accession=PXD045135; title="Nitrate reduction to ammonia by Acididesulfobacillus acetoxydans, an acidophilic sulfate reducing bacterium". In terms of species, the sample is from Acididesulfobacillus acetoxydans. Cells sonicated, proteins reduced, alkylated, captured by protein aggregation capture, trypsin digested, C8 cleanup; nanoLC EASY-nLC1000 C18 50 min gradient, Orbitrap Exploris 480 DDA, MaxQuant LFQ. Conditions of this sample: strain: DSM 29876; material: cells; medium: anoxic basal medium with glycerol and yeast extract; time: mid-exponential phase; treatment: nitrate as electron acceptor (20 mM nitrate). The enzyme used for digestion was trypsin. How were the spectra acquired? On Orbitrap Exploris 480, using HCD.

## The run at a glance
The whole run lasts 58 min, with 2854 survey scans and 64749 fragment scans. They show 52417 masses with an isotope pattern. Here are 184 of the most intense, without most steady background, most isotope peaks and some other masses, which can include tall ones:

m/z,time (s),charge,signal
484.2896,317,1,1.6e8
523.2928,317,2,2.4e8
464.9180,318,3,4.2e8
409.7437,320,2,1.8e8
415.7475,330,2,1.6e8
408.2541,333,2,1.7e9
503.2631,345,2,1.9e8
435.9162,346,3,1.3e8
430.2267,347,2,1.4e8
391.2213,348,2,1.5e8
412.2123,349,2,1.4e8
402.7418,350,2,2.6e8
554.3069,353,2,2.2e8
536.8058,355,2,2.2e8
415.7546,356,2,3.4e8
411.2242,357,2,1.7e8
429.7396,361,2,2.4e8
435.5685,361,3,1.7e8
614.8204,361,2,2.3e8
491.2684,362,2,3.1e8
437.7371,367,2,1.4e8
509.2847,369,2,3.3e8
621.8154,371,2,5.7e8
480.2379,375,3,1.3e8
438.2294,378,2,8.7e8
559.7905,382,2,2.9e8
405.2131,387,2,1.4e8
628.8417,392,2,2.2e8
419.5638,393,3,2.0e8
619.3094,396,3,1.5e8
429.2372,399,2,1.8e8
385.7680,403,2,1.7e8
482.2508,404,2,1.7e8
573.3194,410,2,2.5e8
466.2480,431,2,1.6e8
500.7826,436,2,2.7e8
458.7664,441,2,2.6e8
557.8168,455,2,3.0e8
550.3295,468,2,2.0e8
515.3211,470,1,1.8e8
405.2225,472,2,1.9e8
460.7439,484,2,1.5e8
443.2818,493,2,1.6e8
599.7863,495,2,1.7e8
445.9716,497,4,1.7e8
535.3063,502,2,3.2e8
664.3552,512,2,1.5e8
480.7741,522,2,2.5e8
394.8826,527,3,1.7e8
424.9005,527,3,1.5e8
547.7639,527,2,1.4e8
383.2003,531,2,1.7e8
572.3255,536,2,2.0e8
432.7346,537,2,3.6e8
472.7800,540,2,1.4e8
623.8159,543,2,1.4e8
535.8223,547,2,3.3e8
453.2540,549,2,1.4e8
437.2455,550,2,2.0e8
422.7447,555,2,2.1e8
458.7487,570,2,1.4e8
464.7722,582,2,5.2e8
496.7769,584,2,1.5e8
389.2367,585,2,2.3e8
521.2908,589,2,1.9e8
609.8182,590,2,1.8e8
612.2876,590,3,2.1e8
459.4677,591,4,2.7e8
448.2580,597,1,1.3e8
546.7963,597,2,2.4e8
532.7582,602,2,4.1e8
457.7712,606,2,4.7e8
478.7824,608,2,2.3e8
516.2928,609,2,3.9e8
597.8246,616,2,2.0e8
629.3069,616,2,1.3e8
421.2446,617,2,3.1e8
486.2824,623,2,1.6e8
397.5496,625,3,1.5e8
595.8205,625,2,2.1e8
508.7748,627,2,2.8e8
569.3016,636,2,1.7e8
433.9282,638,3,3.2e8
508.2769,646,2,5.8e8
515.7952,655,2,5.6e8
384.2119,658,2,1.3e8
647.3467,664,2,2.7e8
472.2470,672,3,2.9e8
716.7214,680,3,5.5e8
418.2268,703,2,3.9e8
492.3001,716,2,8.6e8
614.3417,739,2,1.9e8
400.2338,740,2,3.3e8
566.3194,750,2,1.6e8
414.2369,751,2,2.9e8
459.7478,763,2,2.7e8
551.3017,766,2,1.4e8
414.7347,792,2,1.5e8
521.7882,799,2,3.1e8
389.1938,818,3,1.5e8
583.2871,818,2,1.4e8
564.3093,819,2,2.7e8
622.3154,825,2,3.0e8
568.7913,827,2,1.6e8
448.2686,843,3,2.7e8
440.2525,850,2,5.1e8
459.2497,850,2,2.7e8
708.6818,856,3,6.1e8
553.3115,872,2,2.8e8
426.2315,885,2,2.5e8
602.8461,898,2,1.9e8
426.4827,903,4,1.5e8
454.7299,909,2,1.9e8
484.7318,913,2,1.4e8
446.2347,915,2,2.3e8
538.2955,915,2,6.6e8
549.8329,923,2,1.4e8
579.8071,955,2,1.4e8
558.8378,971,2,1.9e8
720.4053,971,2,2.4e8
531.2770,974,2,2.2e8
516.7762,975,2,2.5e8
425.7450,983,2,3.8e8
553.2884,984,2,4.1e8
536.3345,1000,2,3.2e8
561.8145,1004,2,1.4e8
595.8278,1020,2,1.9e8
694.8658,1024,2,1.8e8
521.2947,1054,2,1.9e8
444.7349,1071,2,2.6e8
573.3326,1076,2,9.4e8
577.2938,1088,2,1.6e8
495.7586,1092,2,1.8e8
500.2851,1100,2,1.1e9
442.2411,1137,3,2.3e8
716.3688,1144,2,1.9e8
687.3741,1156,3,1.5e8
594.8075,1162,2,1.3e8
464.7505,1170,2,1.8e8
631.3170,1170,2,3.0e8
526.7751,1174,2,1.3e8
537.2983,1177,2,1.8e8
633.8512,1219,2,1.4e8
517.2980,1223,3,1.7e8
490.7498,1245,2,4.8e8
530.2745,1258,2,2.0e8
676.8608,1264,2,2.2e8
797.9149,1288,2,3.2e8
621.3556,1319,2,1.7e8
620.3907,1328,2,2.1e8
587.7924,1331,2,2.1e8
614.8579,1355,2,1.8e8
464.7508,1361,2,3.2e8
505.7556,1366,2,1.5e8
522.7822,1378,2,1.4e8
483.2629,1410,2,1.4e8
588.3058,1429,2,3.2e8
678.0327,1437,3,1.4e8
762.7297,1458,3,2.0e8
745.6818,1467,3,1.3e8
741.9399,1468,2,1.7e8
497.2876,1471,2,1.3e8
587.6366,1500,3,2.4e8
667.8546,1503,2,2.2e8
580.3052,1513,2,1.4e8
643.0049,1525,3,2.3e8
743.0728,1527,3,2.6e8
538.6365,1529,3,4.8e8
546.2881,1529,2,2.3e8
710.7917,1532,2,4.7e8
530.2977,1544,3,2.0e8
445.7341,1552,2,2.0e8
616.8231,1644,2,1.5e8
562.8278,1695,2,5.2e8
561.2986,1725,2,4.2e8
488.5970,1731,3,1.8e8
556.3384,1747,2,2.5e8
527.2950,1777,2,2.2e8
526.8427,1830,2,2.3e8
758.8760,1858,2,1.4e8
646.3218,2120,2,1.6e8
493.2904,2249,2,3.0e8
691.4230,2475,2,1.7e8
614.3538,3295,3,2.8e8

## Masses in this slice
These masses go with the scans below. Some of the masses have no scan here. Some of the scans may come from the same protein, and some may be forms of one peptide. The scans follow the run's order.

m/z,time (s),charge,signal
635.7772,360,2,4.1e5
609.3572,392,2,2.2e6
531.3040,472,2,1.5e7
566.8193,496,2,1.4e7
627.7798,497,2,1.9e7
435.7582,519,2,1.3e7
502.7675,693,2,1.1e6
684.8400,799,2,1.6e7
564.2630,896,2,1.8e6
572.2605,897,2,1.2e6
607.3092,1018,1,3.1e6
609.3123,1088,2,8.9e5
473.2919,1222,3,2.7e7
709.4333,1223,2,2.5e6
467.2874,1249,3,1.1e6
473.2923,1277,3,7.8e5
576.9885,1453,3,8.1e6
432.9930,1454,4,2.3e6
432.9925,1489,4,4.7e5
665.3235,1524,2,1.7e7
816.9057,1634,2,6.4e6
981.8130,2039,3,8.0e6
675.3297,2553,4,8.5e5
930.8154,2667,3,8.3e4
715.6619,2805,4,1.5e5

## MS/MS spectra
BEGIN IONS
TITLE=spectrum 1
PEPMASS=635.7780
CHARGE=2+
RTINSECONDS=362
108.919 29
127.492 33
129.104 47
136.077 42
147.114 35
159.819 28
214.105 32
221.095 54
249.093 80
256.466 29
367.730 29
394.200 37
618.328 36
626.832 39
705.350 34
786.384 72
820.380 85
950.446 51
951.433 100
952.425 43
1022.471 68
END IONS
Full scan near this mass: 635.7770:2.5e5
Fragment matches:
  147.11 y1
  618.33 y6
  705.35 y7
  820.38 y8
  951.43 y9
  1022.47 y10
  249.09 b2
  129.10 y1-H2O
  221.10 a2
Sequences that fit:
1. M(+15.99)TAMDSATNNAK, near certain
Protein: ATP synthase gamma chain (atpG, A0A8S0XUT9)

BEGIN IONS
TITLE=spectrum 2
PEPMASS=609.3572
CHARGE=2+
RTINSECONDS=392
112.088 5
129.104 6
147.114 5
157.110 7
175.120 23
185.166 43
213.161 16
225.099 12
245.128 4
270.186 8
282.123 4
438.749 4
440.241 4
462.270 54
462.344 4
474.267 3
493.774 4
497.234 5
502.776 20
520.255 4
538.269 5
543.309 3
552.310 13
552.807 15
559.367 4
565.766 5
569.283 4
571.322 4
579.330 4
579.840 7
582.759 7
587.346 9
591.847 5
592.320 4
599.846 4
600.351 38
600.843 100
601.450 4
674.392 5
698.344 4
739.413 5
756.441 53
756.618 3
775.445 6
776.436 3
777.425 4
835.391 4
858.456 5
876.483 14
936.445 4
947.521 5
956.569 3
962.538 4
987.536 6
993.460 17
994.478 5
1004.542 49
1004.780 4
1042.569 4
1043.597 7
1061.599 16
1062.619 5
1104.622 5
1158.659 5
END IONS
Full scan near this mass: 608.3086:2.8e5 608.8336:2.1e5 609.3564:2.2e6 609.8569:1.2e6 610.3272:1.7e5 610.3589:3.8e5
Fragment matches:
  175.12 y1
  462.27 y4
  777.43 y7
  962.54 y9
  1061.60 y10
  756.44 b7
  956.57 b9
  1043.60 b10
  157.11 y1-H2O
  245.13 y2-NH3
  739.41 b7-NH3
  600.35 parent-H2O^2+
  600.84 parent-NH3^2+
  112.09 immonium R-NH3
Sequences that fit:
1. RVGKVTDSLSR, very likely
Protein: Cytochrome-c3 hydrogenase, gamma subunit (DEACI_4026, A0A8S0VYM7)
Probably mixed in: IVGATTDKNGLK/2 at m/z 608.85, with y1 147.11, b2 213.16, b3 270.19, y6 674.39, y8 876.48, y9 947.52, y10 1004.54

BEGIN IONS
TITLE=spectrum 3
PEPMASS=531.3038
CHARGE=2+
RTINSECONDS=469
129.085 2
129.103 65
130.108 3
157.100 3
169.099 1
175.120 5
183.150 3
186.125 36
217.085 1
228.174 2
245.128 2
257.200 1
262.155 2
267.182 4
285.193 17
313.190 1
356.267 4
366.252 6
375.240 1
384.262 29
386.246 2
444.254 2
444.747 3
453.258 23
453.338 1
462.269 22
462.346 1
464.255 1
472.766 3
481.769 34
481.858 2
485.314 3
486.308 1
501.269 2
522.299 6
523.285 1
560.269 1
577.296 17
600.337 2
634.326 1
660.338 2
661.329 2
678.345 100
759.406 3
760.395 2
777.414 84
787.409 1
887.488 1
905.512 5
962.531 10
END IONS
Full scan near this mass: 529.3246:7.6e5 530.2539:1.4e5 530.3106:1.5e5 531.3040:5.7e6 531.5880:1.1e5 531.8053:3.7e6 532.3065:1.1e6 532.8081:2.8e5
Compared with scan 2, this peptide measures about 156.11 Da lighter. Shared peaks include scan 2's y1, y4, y7 and y9. Moved by the same mass: that scan's b7 to 600.34 (b6 here), b10 to 887.49 (b9 here), y10 to 905.51 (y8 here).
Fragment matches:
  175.12 y1
  262.16 y2
  375.24 y3
  462.27 y4
  577.30 y5
  678.35 y6
  777.41 y7
  905.51 y8
  453.26 y8^2+
  962.53 y9
  481.77 y9^2+
  157.10 b2
  285.19 b3
  384.26 b4
  485.31 b5
  600.34 b6
  887.49 b9
  245.13 y2-NH3
  444.25 y4-H2O
  560.27 y5-NH3
  660.34 y6-H2O
  759.41 y7-H2O
  760.40 y7-NH3
  444.75 y8-NH3^2+
  472.77 y9-H2O^2+
  267.18 b3-H2O
  366.25 b4-H2O
  129.10 a2
  257.20 a3
  356.27 a4
  522.30 parent-H2O^2+
  186.13 internal GK
  217.09 internal TD
  130.11 a2 iso1
Sequences that fit:
1. VGKVTDSLSR, near certain
Protein: Cytochrome-c3 hydrogenase, gamma subunit (DEACI_4026, A0A8S0VYM7)

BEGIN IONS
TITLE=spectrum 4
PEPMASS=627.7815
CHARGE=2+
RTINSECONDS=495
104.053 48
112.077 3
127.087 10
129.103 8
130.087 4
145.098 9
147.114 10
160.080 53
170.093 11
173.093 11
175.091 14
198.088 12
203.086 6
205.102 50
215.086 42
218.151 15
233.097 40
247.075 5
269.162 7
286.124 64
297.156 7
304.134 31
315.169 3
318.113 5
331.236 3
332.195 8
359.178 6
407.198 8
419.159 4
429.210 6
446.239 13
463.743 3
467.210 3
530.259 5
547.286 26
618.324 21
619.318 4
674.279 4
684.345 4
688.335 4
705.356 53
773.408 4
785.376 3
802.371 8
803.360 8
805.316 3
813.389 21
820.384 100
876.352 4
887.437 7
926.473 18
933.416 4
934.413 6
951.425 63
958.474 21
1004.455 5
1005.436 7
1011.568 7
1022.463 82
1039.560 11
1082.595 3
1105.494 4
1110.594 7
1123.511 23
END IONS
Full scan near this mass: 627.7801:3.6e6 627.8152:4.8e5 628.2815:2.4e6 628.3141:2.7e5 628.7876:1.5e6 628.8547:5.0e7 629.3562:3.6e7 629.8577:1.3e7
Compared with scan 1, this peptide measures about 15.99 Da lighter. Recurring here: scan 1's y1, y6, y7, y8, y9 and y10. Moved by the same mass: that scan's b2 to 233.10.
Fragment matches:
  147.11 y1
  218.15 y2
  332.20 y3
  446.24 y4
  547.29 y5
  618.32 y6
  705.36 y7
  820.38 y8
  951.43 y9
  1022.46 y10
  1123.51 y11
  233.10 b2
  304.13 b3
  129.10 y1-H2O
  130.09 y1-NH3
  315.17 y3-NH3
  429.21 y4-NH3
  530.26 y5-NH3
  688.34 y7-NH3
  802.37 y8-H2O
  803.36 y8-NH3
  933.42 y9-H2O
  467.21 y9-H2O^2+
  1004.46 y10-H2O
  1005.44 y10-NH3
  1105.49 y11-H2O
  215.09 b2-H2O
  286.12 b3-H2O
  205.10 a2
  145.10 internal TA-CO
  173.09 internal TA
  175.09 internal AM-CO
  203.09 internal AM
  247.08 internal MD
  318.11 internal AMD
  419.16 internal TAMD
  104.05 immonium M
Sequences that fit:
1. MTAMDSATNNAK, near certain
Protein: ATP synthase gamma chain (atpG, A0A8S0XUT9)

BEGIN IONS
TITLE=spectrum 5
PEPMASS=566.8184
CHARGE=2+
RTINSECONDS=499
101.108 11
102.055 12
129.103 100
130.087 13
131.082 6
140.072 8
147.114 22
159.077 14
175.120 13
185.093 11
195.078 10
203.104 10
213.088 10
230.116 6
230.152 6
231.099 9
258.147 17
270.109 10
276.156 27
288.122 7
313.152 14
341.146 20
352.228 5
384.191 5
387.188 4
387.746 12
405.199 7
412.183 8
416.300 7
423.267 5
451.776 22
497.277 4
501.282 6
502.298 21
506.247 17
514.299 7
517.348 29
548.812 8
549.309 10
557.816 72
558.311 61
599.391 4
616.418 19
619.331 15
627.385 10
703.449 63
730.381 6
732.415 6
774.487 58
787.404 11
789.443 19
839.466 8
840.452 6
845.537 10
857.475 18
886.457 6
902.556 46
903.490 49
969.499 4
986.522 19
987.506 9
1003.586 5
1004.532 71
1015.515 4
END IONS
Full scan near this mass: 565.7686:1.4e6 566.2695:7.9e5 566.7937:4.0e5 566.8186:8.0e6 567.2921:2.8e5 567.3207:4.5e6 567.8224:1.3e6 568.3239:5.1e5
Fragment matches:
  147.11 y1
  276.16 y2
  405.20 y3
  506.25 y4
  619.33 y5
  732.42 y6
  789.44 y7
  903.49 y8
  1004.53 y9
  230.15 b2
  514.30 b5
  627.39 b6
  857.48 b8
  986.52 b9
  129.10 y1-H2O
  130.09 y1-NH3
  258.15 y2-H2O
  387.19 y3-H2O
  886.46 y8-NH3
  987.51 y9-NH3
  384.19 b4-NH3
  497.28 b5-NH3
  839.47 b8-H2O
  840.45 b8-NH3
  969.50 b9-NH3
  101.11 a1
  599.39 a6
  557.82 parent-H2O^2+
  102.06 immonium E
Sequences that fit:
1. KTNGLLTEEK, near certain
Protein: ATP synthase gamma chain (atpG, A0A8S0XUT9)
Probably mixed in: ETGAASVTLKR/2 at m/z 566.82, with y1 175.12, b2 231.10, b3 288.12, y3 416.30, y4 517.35, y5 616.42, y6 703.45, y7 774.49

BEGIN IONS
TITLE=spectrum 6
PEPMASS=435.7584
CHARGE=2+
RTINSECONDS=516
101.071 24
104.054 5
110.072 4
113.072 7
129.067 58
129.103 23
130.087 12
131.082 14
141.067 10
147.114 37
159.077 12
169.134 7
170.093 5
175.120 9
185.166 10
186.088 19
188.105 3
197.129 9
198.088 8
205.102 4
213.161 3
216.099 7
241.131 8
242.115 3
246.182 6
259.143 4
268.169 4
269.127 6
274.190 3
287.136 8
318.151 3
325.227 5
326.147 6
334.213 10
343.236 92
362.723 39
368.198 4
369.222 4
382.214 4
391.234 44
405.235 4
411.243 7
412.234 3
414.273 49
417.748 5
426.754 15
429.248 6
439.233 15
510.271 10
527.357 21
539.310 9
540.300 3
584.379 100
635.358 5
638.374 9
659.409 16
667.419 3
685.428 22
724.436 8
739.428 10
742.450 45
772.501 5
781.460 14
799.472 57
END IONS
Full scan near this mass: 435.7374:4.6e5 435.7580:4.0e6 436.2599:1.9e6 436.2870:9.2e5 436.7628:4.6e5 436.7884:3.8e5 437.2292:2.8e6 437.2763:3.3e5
Fragment matches:
  147.11 y1
  246.18 y2
  343.24 y3
  414.27 y4
  527.36 y5
  584.38 y6
  685.43 y7
  742.45 y8
  799.47 y9
  129.07 b2
  186.09 b3
  287.14 b4
  129.10 y1-H2O
  130.09 y1-NH3
  325.23 y3-H2O
  667.42 y7-H2O
  334.21 y7-H2O^2+
  724.44 y8-H2O
  362.72 y8-H2O^2+
  781.46 y9-H2O
  391.23 y9-H2O^2+
  269.13 b4-H2O
  326.15 b5-H2O
  439.23 b6-H2O
  510.27 b7-H2O
  101.07 a2
  259.14 a4
  426.75 parent-H2O^2+
  131.08 internal GT-CO
  141.07 internal GT-H2O
  159.08 internal GT
  169.13 internal PV-CO
  197.13 internal PV
  198.09 internal GGT-H2O
  216.10 internal GGT
  268.17 internal APV
Sequences that fit:
1. AGGTGLAPVK, near certain
Protein: Cytochrome-c3 hydrogenase, gamma subunit (DEACI_4026, A0A8S0VYM7)

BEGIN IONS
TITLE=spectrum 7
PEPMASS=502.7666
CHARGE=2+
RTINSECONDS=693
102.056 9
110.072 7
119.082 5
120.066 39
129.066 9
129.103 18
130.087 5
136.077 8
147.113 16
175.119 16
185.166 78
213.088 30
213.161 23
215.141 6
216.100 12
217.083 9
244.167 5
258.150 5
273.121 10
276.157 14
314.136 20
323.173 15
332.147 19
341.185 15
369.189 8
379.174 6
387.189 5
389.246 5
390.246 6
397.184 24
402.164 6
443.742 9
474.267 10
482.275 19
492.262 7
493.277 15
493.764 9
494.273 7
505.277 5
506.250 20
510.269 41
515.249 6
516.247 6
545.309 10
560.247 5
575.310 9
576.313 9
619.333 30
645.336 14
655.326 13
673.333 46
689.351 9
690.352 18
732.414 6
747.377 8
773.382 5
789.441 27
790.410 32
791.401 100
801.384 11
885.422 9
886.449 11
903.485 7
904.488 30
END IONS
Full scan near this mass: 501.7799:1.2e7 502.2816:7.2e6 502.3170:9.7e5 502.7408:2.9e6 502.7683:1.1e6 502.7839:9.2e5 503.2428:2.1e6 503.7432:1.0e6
Compared with scan 5, the neutral mass is about 128.10 Da lighter. The peaks in common include scan 5's y1, y2, y4, y5, y6, y7 and y8.
Fragment matches:
  147.11 y1
  276.16 y2
  506.25 y4
  619.33 y5
  732.41 y6
  789.44 y7
  903.49 y8
  216.10 b2
  273.12 b3
  129.10 y1-H2O
  130.09 y1-NH3
  258.15 y2-H2O
  387.19 y3-H2O
  886.45 y8-NH3
  493.76 parent-H2O^2+
  102.06 immonium E
Sequences that fit:
1. TNGLLTEEK, very likely
Protein: ATP synthase gamma chain (atpG, A0A8S0XUT9)
Probably mixed in: TGTHIYPDT/2 at m/z 502.74, with y1 120.07, y3 332.15, b4 397.18, b5 510.27, b6 673.33

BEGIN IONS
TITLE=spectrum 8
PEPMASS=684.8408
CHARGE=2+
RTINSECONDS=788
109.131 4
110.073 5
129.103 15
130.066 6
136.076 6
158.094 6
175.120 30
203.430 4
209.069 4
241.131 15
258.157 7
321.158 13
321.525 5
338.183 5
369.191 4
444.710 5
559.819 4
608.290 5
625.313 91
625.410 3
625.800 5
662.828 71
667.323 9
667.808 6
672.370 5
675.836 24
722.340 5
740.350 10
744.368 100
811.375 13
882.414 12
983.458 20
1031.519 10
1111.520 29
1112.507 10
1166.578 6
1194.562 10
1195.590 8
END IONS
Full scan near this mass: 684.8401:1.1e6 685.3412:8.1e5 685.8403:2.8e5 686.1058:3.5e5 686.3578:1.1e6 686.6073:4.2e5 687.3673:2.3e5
Fragment matches:
  175.12 y1
  338.18 y2
  625.31 y4
  740.35 y5
  811.38 y6
  882.41 y7
  983.46 y8
  1111.52 y9
  258.16 b2
  744.37 b7
  1194.56 b10
  158.09 y1-NH3
  321.16 y2-NH3
  608.29 y4-NH3
  722.34 y5-H2O
  625.80 y10-NH3^2+
  241.13 b2-NH3
  369.19 b3-NH3
  675.84 parent-H2O^2+
  136.08 immonium Y
Sequences that fit:
1. TRQTAADWTYR, near certain
Protein: Cytochrome-c3 hydrogenase, gamma subunit (DEACI_4026, A0A8S0VYM7)

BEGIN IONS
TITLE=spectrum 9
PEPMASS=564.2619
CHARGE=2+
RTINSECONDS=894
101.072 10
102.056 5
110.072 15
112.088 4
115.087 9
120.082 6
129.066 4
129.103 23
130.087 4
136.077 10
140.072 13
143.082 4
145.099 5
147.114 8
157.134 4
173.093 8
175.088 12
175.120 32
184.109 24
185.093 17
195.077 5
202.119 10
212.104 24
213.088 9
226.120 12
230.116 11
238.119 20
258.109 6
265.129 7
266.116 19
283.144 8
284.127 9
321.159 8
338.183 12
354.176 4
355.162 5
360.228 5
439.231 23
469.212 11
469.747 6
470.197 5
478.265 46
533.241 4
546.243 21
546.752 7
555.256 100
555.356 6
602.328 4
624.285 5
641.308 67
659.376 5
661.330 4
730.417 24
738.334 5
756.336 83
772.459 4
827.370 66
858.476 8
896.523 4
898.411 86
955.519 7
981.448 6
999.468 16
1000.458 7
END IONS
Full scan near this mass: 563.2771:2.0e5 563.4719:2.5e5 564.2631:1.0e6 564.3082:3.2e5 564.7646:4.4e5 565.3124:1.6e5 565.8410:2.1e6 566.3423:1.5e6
Fragment matches:
  175.12 y1
  338.18 y2
  439.23 y3
  641.31 y4
  321.16 y4^2+
  756.34 y5
  827.37 y6
  898.41 y7
  999.47 y8
  230.12 b2
  624.29 y4-NH3
  738.33 y5-H2O
  981.45 y8-H2O
  212.10 b2-H2O
  213.09 b2-NH3
  283.14 b3-H2O
  284.13 b3-NH3
  354.18 b4-H2O
  355.16 b4-NH3
  469.21 b5-H2O
  470.20 b5-NH3
  101.07 a1
  202.12 a2
  555.26 parent-H2O^2+
  115.09 internal AA-CO
  143.08 internal AA
  145.10 internal TA-CO
  173.09 internal TA
  258.11 internal AAD
  112.09 immonium R-NH3
  136.08 immonium Y
Sequences that fit:
1. QTAADW(+15.99)TYR, very likely
Protein: Cytochrome-c3 hydrogenase, gamma subunit (DEACI_4026, A0A8S0VYM7)

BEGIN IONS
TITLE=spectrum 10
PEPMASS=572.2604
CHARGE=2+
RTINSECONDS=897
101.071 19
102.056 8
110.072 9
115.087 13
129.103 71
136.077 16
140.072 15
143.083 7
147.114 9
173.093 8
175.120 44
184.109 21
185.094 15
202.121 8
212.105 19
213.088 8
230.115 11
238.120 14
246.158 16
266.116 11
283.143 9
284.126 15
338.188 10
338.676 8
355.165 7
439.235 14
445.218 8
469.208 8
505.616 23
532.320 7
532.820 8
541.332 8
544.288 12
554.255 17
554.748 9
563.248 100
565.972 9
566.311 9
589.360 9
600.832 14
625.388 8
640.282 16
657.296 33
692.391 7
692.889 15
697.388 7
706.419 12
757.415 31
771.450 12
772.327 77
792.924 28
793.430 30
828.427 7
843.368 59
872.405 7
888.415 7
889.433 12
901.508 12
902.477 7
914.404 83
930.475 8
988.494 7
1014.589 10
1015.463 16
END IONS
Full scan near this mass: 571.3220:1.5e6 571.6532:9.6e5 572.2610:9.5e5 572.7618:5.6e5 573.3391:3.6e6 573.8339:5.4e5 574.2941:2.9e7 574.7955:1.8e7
Against scan 9, the neutral mass is about 16.00 Da heavier. Recurring here: scan 9's b2, y1, y2 and y3. Shifted by that mass: that scan's y4 to 657.30, y5 to 772.33, y6 to 843.37, y7 to 914.40, y8 to 1015.46.
Fragment matches:
  175.12 y1
  338.19 y2
  439.24 y3
  657.30 y4
  772.33 y5
  843.37 y6
  914.40 y7
  1015.46 y8
  230.12 b2
  640.28 y4-NH3
  212.11 b2-H2O
  213.09 b2-NH3
  283.14 b3-H2O
  284.13 b3-NH3
  355.17 b4-NH3
  469.21 b5-H2O
  101.07 a1
  202.12 a2
  563.25 parent-H2O^2+
  115.09 internal AA-CO
  143.08 internal AA
  173.09 internal TA
  136.08 immonium Y
Sequences that fit:
1. QTAADW(+31.99)TYR, very likely
Protein: Cytochrome-c3 hydrogenase, gamma subunit (DEACI_4026, A0A8S0VYM7)

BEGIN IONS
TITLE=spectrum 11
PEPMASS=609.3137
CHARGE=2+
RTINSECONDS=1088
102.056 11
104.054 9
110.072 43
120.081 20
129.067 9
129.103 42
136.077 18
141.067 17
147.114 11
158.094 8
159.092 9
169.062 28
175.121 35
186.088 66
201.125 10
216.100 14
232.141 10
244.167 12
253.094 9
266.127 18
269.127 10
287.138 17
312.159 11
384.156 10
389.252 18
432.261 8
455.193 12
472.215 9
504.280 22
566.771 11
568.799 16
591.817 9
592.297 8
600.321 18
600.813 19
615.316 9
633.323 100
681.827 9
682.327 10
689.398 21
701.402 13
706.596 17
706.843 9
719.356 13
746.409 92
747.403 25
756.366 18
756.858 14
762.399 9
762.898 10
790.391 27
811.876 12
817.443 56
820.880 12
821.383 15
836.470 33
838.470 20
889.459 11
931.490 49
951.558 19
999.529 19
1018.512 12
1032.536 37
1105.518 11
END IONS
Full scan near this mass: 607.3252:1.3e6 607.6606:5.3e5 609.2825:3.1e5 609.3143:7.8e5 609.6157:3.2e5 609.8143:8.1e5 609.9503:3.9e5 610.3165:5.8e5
Fragment matches:
  175.12 y1
  389.25 y3
  504.28 y4
  633.32 y5
  746.41 y6
  817.44 y7
  931.49 y8
  1032.54 y9
  186.09 b2
  287.14 b3
  472.22 b5
  615.32 y5-H2O
  169.06 b2-NH3
  269.13 b3-H2O
  384.16 b4-NH3
  455.19 b5-NH3
  158.09 a2
  216.10 internal NT
  102.06 immonium E
Sequences that fit:
1. ANTNAIEDTLR, near certain
Protein: HTH-type transcriptional regulator HexR (DEACI_3357, A0A8S0W4Y4)
Probably mixed in: GQEMEDHYFGSLKER/3 at m/z 609.28, with y3 432.26, y6 689.40, y7 836.47, y8 999.53

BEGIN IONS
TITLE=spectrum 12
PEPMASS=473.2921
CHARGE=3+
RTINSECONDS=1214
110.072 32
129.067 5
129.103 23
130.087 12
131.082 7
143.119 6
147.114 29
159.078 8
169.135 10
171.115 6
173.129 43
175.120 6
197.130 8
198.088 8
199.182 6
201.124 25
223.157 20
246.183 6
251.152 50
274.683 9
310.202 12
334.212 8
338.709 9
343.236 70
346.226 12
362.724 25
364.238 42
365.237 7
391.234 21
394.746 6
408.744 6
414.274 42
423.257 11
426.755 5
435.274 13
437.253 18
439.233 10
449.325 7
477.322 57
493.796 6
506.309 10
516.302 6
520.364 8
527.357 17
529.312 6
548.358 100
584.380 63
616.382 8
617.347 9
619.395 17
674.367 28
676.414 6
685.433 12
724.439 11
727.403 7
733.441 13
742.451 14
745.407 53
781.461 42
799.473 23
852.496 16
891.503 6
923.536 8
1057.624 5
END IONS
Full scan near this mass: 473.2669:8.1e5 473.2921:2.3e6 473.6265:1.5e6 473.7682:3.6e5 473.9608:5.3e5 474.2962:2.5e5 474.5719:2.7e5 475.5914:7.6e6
Relative to scan 6, the neutral mass is about 547.35 Da heavier. The peaks in common include that scan's y2, y3, y4, y5, y6, y7, y8 and y9. Shifted by that mass: that scan's b2 to 676.41 (b7 here), b3 to 733.44 (b8 here).
Fragment matches:
  147.11 y1
  246.18 y2
  343.24 y3
  414.27 y4
  527.36 y5
  584.38 y6
  685.43 y7
  742.45 y8
  799.47 y9
  251.15 b2
  364.24 b3
  477.32 b4
  548.36 b5
  274.68 b5^2+
  619.40 b6
  310.20 b6^2+
  676.41 b7
  338.71 b7^2+
  733.44 b8
  891.50 b10
  129.10 y1-H2O
  130.09 y1-NH3
  334.21 y7-H2O^2+
  724.44 y8-H2O
  362.72 y8-H2O^2+
  781.46 y9-H2O
  391.23 y9-H2O^2+
  852.50 y10-H2O
  426.76 y10-H2O^2+
  923.54 y11-H2O
  346.23 b3-H2O
  408.74 b9-H2O^2+
  437.25 b10-H2O^2+
  493.80 b11-H2O^2+
  1057.62 b12-H2O
  529.31 b12-H2O^2+
  223.16 a2
  449.33 a4
  520.36 a5
  129.07 internal AG
  131.08 internal GT-CO
  143.12 internal GL-CO
  159.08 internal GT
  169.14 internal PV-CO
  171.12 internal GL
  197.13 internal PV
  110.07 immonium H
Sequences that fit:
1. HLIIAAGGTGLAPVK, near certain
Protein: Cytochrome-c3 hydrogenase, gamma subunit (DEACI_4026, A0A8S0VYM7)
Probably mixed in: SLAGTIMPR/2 at m/z 473.27, with y1 175.12, b2 201.12, y4 516.30, y5 617.35, y6 674.37, y7 745.41

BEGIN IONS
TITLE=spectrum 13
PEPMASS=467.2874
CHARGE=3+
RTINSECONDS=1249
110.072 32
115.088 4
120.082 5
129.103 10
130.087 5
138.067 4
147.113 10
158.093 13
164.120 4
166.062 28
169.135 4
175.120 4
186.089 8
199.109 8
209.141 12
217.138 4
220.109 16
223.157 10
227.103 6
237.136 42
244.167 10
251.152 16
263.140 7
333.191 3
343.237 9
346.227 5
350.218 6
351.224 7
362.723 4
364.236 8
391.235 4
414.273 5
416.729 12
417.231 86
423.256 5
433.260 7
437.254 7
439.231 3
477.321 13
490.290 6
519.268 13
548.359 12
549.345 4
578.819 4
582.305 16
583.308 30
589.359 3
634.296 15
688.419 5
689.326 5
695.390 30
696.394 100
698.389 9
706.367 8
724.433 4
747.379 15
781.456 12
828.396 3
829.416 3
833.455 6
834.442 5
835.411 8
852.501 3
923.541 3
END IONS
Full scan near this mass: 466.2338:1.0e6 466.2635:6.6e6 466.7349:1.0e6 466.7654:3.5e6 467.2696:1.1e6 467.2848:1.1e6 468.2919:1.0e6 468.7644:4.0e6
Compared with scan 12, the neutral mass is about 18.01 Da lighter. The peaks in common include that scan's b2, b3, b4, b5, y1, y3 and y4. Moved by the same mass: scan 12's y8 to 724.43, y9 to 781.46.
Fragment matches:
  147.11 y1
  343.24 y3
  414.27 y4
  724.43 y8
  362.72 y8^2+
  781.46 y9
  391.24 y9^2+
  852.50 y10
  923.54 y11
  251.15 b2
  364.24 b3
  477.32 b4
  548.36 b5
  437.25 b10^2+
  129.10 y1-H2O
  130.09 y1-NH3
  346.23 b3-H2O
  223.16 a2
  186.09 internal AGG
  110.07 immonium H
Sequences that fit:
1. HLIIAAGGT(-18.01)GLAPVK, very likely
Protein: Cytochrome-c3 hydrogenase, gamma subunit (DEACI_4026, A0A8S0VYM7)

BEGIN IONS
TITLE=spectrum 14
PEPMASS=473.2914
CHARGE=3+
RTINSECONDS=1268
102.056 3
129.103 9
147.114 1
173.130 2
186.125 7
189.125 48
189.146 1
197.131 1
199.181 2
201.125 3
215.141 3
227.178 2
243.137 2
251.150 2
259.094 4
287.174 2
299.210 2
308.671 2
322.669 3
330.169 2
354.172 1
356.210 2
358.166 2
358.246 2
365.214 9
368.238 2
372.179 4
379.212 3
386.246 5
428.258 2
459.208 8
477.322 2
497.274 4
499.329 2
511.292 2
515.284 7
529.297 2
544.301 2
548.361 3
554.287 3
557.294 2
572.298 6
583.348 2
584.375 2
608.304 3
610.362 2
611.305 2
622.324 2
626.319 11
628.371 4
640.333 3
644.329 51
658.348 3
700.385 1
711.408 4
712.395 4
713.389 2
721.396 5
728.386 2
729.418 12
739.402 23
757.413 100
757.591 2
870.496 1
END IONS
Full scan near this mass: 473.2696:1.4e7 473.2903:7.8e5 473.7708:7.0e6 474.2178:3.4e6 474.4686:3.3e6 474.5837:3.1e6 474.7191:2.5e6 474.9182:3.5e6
The same precursor as scan 12. Recurring here: scan 12's b2, b4, b5, y1 and y6.
Fragment matches:
  147.11 y1
  584.38 y6
  870.50 y10
  251.15 b2
  477.32 b4
  548.36 b5
  129.10 y1-H2O
Sequences that fit:
1. HLIIAAGGTGLAPVK, very likely
Protein: Cytochrome-c3 hydrogenase, gamma subunit (DEACI_4026, A0A8S0VYM7)
Probably mixed in: GKTVEEILG/2 at m/z 473.27, with b2 186.13, y2 189.13, b3 287.17, b5 515.28, b6 644.33, b7 757.41

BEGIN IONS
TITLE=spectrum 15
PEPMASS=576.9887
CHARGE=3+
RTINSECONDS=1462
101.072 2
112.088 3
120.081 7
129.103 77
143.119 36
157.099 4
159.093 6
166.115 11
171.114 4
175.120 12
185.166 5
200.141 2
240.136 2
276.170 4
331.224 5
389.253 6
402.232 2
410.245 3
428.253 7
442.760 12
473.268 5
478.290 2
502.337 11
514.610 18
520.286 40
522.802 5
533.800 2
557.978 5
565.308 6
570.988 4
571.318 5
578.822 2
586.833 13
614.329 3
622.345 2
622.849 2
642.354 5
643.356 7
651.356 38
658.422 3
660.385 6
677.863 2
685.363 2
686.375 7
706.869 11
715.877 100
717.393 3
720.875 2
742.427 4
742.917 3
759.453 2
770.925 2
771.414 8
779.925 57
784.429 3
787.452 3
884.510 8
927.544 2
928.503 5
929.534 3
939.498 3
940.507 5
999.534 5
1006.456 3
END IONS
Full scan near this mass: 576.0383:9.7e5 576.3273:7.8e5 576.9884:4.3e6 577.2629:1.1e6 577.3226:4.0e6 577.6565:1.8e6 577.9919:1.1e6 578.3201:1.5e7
Fragment matches:
  175.12 y1
  331.22 y2
  166.12 y2^2+
  660.39 y5
  759.45 y6
  473.27 y7^2+
  522.80 y8^2+
  586.83 y9^2+
  651.36 y10^2+
  715.88 y11^2+
  779.93 y12^2+
  520.29 y12^3+
  557.98 y13^3+
  171.11 b2
  428.25 b4
  784.43 b7
  643.36 y5-NH3
  742.43 y6-NH3
  928.50 y7-NH3
  642.35 y10-H2O^2+
  706.87 y11-H2O^2+
  770.93 y12-H2O^2+
  771.41 y12-NH3^2+
  410.25 b4-H2O
  143.12 a2
  570.99 parent-H2O^3+
  571.32 parent-NH3^3+
  101.07 immonium Q
  112.09 immonium R-NH3
  159.09 immonium W
Sequences that fit:
1. GLKEEQVWVSLERR, near certain
Protein: Cytochrome-c3 hydrogenase, gamma subunit (DEACI_4026, A0A8S0VYM7)

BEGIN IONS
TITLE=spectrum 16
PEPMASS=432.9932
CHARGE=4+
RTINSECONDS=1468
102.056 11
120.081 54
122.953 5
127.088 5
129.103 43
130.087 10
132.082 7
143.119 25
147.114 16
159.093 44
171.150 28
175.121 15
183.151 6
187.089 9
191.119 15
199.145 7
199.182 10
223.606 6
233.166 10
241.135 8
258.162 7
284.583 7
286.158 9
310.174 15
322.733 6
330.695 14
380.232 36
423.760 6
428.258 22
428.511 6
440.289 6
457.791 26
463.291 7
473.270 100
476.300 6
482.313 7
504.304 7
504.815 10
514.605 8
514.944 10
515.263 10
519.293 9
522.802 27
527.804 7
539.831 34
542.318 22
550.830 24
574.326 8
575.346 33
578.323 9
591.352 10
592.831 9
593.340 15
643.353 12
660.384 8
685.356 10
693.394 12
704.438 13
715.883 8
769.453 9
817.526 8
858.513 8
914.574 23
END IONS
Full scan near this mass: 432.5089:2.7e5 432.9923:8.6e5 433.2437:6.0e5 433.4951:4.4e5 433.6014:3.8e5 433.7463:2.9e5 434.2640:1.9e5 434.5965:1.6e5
The same neutral mass as scan 15, at another charge and at about the same time. The peaks in common include scan 15's b4, y1, y5, y7^2+, y8^2+ and y11^2+.
Fragment matches:
  175.12 y1
  660.38 y5
  330.70 y5^2+
  380.23 y6^2+
  473.27 y7^2+
  522.80 y8^2+
  715.88 y11^2+
  428.26 b4
  685.36 b6
  643.35 y5-NH3
  578.32 y9-NH3^2+
  143.12 a2
  102.06 immonium E
  159.09 immonium W
Sequences that fit:
1. GLKEEQVWVSLERR, near certain
Protein: Cytochrome-c3 hydrogenase, gamma subunit (DEACI_4026, A0A8S0VYM7)
Probably mixed in: VVWPLIQTSKK/3 at m/z 433.60, with y1 147.11, b2 199.15, y4 463.29, y5 591.35, y6 704.44, y7 817.53, y8 914.57

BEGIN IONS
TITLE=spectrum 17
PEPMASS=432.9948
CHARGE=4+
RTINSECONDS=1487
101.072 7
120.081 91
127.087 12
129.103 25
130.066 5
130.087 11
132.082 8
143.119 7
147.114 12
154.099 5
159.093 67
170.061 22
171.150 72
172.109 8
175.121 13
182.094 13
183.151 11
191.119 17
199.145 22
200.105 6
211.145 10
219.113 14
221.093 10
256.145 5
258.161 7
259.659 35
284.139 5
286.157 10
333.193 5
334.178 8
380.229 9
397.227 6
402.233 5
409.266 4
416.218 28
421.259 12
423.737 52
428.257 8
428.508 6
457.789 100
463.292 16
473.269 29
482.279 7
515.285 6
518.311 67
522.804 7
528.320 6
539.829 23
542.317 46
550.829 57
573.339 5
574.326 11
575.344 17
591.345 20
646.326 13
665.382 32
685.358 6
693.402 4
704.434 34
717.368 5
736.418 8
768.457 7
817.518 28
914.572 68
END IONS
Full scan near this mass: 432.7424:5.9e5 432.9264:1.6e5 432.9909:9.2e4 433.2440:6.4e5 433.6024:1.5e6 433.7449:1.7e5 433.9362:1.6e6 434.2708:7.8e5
The same neutral mass as scan 15, in a different charge state and at about the same time. Shared peaks include scan 15's b4, y1, y7^2+ and y8^2+.
Fragment matches:
  175.12 y1
  573.34 y4
  380.23 y6^2+
  473.27 y7^2+
  522.80 y8^2+
  428.26 b4
  685.36 b6
  334.18 b6-H2O^2+
  143.12 a2
  101.07 immonium Q
  159.09 immonium W
Sequences that fit:
1. GLKEEQVWVSLERR, very likely
Protein: Cytochrome-c3 hydrogenase, gamma subunit (DEACI_4026, A0A8S0VYM7)
Probably mixed in: VVWPLIQTSKK/3 at m/z 433.60, with y1 147.11, b2 199.15, y4 463.29, b4 482.28, y5 591.35, y6 704.43, y7 817.52, y8 914.57

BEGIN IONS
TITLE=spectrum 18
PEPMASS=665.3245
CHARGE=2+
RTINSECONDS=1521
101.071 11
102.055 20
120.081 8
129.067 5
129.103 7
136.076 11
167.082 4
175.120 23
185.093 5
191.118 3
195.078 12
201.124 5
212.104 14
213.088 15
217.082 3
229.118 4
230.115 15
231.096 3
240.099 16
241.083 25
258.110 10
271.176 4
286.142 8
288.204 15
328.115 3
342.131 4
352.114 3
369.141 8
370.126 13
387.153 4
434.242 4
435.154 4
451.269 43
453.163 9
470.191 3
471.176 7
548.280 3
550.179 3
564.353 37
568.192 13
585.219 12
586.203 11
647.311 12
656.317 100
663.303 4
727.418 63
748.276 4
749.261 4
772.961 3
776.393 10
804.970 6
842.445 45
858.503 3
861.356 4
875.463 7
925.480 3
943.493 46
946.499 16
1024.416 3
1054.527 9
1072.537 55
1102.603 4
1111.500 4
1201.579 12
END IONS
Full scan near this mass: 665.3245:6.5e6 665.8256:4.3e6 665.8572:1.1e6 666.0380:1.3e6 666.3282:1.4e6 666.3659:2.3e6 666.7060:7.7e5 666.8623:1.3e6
Fragment matches:
  175.12 y1
  288.20 y2
  451.27 y3
  564.35 y4
  727.42 y5
  842.45 y6
  943.49 y7
  1072.54 y8
  1201.58 y9
  258.11 b2
  387.15 b3
  271.18 y2-NH3
  434.24 y3-NH3
  925.48 y7-H2O
  1054.53 y8-H2O
  240.10 b2-H2O
  241.08 b2-NH3
  369.14 b3-H2O
  370.13 b3-NH3
  470.19 b4-H2O
  471.18 b4-NH3
  585.22 b5-H2O
  586.20 b5-NH3
  748.28 b6-H2O
  749.26 b6-NH3
  101.07 a1
  230.12 a2
  656.32 parent-H2O^2+
  217.08 internal TD
  102.06 immonium E
  136.08 immonium Y
Sequences that fit:
1. QEETDYLYLR, near certain
Protein: Cytochrome-c3 hydrogenase, gamma subunit (DEACI_4026, A0A8S0VYM7)
Probably mixed in: DLGVAVLDNSTAR/2 at m/z 665.85, with b2 229.12, b3 286.14, y5 548.28, y7 776.39, y8 875.46, y9 946.50

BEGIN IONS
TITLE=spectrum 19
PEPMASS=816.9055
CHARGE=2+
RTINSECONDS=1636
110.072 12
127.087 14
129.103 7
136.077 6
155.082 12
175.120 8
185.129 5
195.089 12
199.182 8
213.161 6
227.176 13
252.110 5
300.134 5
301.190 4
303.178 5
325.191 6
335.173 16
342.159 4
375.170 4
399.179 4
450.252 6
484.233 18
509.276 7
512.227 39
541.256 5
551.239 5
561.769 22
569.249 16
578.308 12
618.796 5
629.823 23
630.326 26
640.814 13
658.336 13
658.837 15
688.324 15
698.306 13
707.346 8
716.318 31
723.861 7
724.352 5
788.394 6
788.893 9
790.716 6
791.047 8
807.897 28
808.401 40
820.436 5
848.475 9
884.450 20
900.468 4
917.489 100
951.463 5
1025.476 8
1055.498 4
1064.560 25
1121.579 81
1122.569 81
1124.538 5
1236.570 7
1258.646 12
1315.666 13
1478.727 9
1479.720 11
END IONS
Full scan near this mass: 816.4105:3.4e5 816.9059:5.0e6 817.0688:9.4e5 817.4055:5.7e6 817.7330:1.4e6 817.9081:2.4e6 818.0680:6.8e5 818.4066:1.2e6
Fragment matches:
  175.12 y1
  303.18 y3
  450.25 y4
  578.31 y5
  707.35 y6
  820.44 y7
  917.49 y8
  1064.56 y9
  1121.58 y10
  1258.65 y11
  629.82 y11^2+
  1315.67 y12
  658.34 y12^2+
  1478.73 y13
  788.39 y14^2+
  155.08 b2
  375.17 b4
  512.23 b5
  569.25 b6
  716.32 b7
  1055.50 b10
  900.47 y8-NH3
  300.13 b3-H2O
  551.24 b6-H2O
  698.31 b7-H2O
  127.09 a2
  484.23 a5
  541.26 a6
  688.32 a7
  807.90 parent-H2O^2+
  195.09 internal GH
  252.11 internal GHG
  342.16 internal HGF
  399.18 internal GHGF
  110.07 immonium H
  136.08 immonium Y
  630.33 y11^2+ iso1
  658.84 y12^2+ iso1
  788.89 y14^2+ iso1
  808.40 parent-H2O^2+ iso1
  1479.72 y13 iso1
Sequences that fit:
1. GPYGHGFPLEQFAGR, near certain
Protein: Cytochrome-c3 hydrogenase, gamma subunit (DEACI_4026, A0A8S0VYM7)

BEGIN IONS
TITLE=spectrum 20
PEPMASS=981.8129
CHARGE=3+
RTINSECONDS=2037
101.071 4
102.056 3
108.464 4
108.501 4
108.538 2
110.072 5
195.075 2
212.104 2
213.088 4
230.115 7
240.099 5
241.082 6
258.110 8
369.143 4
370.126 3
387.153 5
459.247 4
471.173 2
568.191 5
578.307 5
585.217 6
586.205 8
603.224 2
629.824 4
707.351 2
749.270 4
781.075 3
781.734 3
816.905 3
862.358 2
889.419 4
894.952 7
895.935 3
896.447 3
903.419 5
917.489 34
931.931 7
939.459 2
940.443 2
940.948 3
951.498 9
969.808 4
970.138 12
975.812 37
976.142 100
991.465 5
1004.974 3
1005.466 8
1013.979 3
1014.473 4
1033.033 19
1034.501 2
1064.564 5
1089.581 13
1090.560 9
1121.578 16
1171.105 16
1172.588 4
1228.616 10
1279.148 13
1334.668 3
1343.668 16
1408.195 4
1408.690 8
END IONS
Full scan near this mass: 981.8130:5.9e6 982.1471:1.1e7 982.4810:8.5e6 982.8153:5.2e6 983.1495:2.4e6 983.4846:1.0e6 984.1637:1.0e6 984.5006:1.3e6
Compared with scan 19, the neutral mass is about 1310.62 Da heavier. Shared peaks include scan 19's y5, y6, y8, y9, y10 and y11^2+.
Fragment matches:
  578.31 y5
  707.35 y6
  917.49 y8
  459.25 y8^2+
  1064.56 y9
  1121.58 y10
  629.82 y11^2+
  816.91 y15^2+
  894.95 y16^2+
  951.50 y17^2+
  1033.03 y18^2+
  1089.58 y19^2+
  1171.11 y20^2+
  1228.62 y21^2+
  1279.15 y22^2+
  1343.67 y23^2+
  1408.20 y24^2+
  258.11 b2
  387.15 b3
  603.22 b5
  940.44 b16^2+
  1013.98 b17^2+
  1334.67 y23-H2O^2+
  240.10 b2-H2O
  241.08 b2-NH3
  369.14 b3-H2O
  370.13 b3-NH3
  471.17 b4-NH3
  585.22 b5-H2O
  586.21 b5-NH3
  749.27 b6-NH3
  862.36 b7-NH3
  903.42 b15-NH3^2+
  931.93 b16-NH3^2+
  1004.97 b17-H2O^2+
  1005.47 b17-NH3^2+
  101.07 a1
  230.12 a2
  975.81 parent-H2O^3+
  976.14 parent-NH3^3+
  102.06 immonium E
  110.07 immonium H
  940.95 b16^2+ iso1
  1014.47 b17^2+ iso1
  1408.69 y24^2+ iso1
Sequences that fit:
1. QEETDYLYLRGPYGHGFPLEQFAGR, near certain
Protein: Cytochrome-c3 hydrogenase, gamma subunit (DEACI_4026, A0A8S0VYM7)

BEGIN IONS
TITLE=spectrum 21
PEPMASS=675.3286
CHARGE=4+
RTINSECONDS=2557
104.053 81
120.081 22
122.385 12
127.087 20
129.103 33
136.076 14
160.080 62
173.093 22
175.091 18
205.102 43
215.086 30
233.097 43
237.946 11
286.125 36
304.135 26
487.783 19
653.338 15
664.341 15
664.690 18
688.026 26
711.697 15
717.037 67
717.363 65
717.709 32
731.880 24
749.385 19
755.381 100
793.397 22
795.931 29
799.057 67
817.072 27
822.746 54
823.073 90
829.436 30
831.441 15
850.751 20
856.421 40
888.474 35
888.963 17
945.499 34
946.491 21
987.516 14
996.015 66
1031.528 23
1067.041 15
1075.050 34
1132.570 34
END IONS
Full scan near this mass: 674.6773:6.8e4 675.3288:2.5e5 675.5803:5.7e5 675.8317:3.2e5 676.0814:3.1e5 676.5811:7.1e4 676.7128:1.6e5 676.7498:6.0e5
Fragment matches:
  487.78 y8^2+
  731.88 y12^2+
  795.93 y13^2+
  831.44 y14^2+
  888.47 y15^2+
  945.50 y16^2+
  996.02 y17^2+
  664.34 y17^3+
  1031.53 y18^2+
  688.03 y18^3+
  1075.05 y19^2+
  717.04 y19^3+
  1132.57 y20^2+
  755.38 y20^3+
  799.06 y21^3+
  822.75 y22^3+
  856.42 y23^3+
  233.10 b2
  304.14 b3
  987.52 y17-NH3^2+
  215.09 b2-H2O
  286.13 b3-H2O
  205.10 a2
  173.09 internal TA
  104.05 immonium M
Sequences that fit:
1. MTAMDSATNNAKEMIDRLTLAMNR, near certain
Protein: ATP synthase gamma chain (atpG, A0A8S0XUT9)

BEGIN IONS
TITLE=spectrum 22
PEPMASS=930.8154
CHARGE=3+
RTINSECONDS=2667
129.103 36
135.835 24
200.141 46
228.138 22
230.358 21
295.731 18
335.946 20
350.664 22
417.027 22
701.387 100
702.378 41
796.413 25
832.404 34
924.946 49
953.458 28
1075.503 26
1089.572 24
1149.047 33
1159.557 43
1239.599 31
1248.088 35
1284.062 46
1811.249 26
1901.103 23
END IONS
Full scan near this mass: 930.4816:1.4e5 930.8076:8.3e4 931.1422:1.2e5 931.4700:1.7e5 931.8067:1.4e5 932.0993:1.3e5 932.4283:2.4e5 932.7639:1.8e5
Fragment matches: nothing assigned
Sequences that fit: not identified

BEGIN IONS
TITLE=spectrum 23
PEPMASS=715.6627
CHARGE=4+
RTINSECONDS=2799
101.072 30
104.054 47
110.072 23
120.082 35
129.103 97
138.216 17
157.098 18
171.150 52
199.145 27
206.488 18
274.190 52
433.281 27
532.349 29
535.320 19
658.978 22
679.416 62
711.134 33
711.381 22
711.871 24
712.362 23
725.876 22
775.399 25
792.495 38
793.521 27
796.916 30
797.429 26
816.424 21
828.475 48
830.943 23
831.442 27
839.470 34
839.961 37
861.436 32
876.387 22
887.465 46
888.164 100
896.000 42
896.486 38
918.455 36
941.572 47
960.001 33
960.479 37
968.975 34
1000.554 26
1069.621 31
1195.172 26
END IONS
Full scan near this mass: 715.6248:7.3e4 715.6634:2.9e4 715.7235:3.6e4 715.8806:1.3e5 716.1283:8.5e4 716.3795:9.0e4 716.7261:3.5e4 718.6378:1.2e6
Fragment matches:
  274.19 y2
  816.42 y7
  887.47 y8
  1000.55 y9
  839.47 y15^2+
  896.00 y16^2+
  199.15 b2
  828.48 b8
  941.57 b9
  1069.62 b10
  535.32 b10^2+
  830.94 y15-NH3^2+
  171.15 a2
  101.07 immonium Q
  110.07 immonium H
  831.44 y15-NH3^2+ iso1
Sequences that fit:
1. VVAARPYAIQLQEVLAHLAQAEVDVR, very likely
Protein: ATP synthase gamma chain (atpG, A0A8S0XUT9)

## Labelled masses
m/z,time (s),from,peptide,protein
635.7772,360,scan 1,M(+15.99)TAMDSATNNAK,atpG
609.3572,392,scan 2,RVGKVTDSLSR,"Cytochrome-c3 hydrogenase, gamma subunit (A0A8S0VYM7)"
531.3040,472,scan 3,VGKVTDSLSR,"Cytochrome-c3 hydrogenase, gamma subunit (A0A8S0VYM7)"
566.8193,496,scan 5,KTNGLLTEEK,atpG
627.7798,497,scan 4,MTAMDSATNNAK,atpG
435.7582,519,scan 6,AGGTGLAPVK,"Cytochrome-c3 hydrogenase, gamma subunit (A0A8S0VYM7)"
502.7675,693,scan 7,TNGLLTEEK,atpG
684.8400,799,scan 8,TRQTAADWTYR,"Cytochrome-c3 hydrogenase, gamma subunit (A0A8S0VYM7)"
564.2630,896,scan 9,QTAADW(+15.99)TYR,"Cytochrome-c3 hydrogenase, gamma subunit (A0A8S0VYM7)"
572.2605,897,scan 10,QTAADW(+31.99)TYR,"Cytochrome-c3 hydrogenase, gamma subunit (A0A8S0VYM7)"
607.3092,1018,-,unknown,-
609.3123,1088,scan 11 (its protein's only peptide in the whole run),ANTNAIEDTLR,HTH-type transcriptional regulator HexR (A0A8S0W4Y4) (rests on one peptide)
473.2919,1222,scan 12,HLIIAAGGTGLAPVK,"Cytochrome-c3 hydrogenase, gamma subunit (A0A8S0VYM7)"
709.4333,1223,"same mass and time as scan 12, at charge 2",HLIIAAGGTGLAPVK,"Cytochrome-c3 hydrogenase, gamma subunit (A0A8S0VYM7)"
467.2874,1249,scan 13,HLIIAAGGT(-18.01)GLAPVK,"Cytochrome-c3 hydrogenase, gamma subunit (A0A8S0VYM7)"
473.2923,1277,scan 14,HLIIAAGGTGLAPVK,"Cytochrome-c3 hydrogenase, gamma subunit (A0A8S0VYM7)"
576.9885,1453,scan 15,GLKEEQVWVSLERR,"Cytochrome-c3 hydrogenase, gamma subunit (A0A8S0VYM7)"
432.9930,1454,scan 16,GLKEEQVWVSLERR,"Cytochrome-c3 hydrogenase, gamma subunit (A0A8S0VYM7)"
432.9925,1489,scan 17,GLKEEQVWVSLERR,"Cytochrome-c3 hydrogenase, gamma subunit (A0A8S0VYM7)"
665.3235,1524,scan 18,QEETDYLYLR,"Cytochrome-c3 hydrogenase, gamma subunit (A0A8S0VYM7)"
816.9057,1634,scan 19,GPYGHGFPLEQFAGR,"Cytochrome-c3 hydrogenase, gamma subunit (A0A8S0VYM7)"
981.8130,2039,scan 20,QEETDYLYLRGPYGHGFPLEQFAGR,"Cytochrome-c3 hydrogenase, gamma subunit (A0A8S0VYM7)"
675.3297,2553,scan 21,MTAMDSATNNAKEMIDRLTLAMNR,atpG
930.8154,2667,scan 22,unknown,-
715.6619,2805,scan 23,VVAARPYAIQLQEVLAHLAQAEVDVR,atpG

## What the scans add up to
- Scans 1, 4, 5, 7, 21 and 23: 5 peptides of ATP synthase gamma chain (atpG, A0A8S0XUT9). These scans cover residues 39-64, 98-107 and 237-260 of its 281 residues.
- Scans 2, 3, 6, 8, 9, 10, 12, 13, 14, 15, 16, 17, 18, 19 and 20: 10 peptides of Cytochrome-c3 hydrogenase, gamma subunit (DEACI_4026, A0A8S0VYM7). These scans cover residues 17-27, 68-118 and 250-263 of its 298 residues.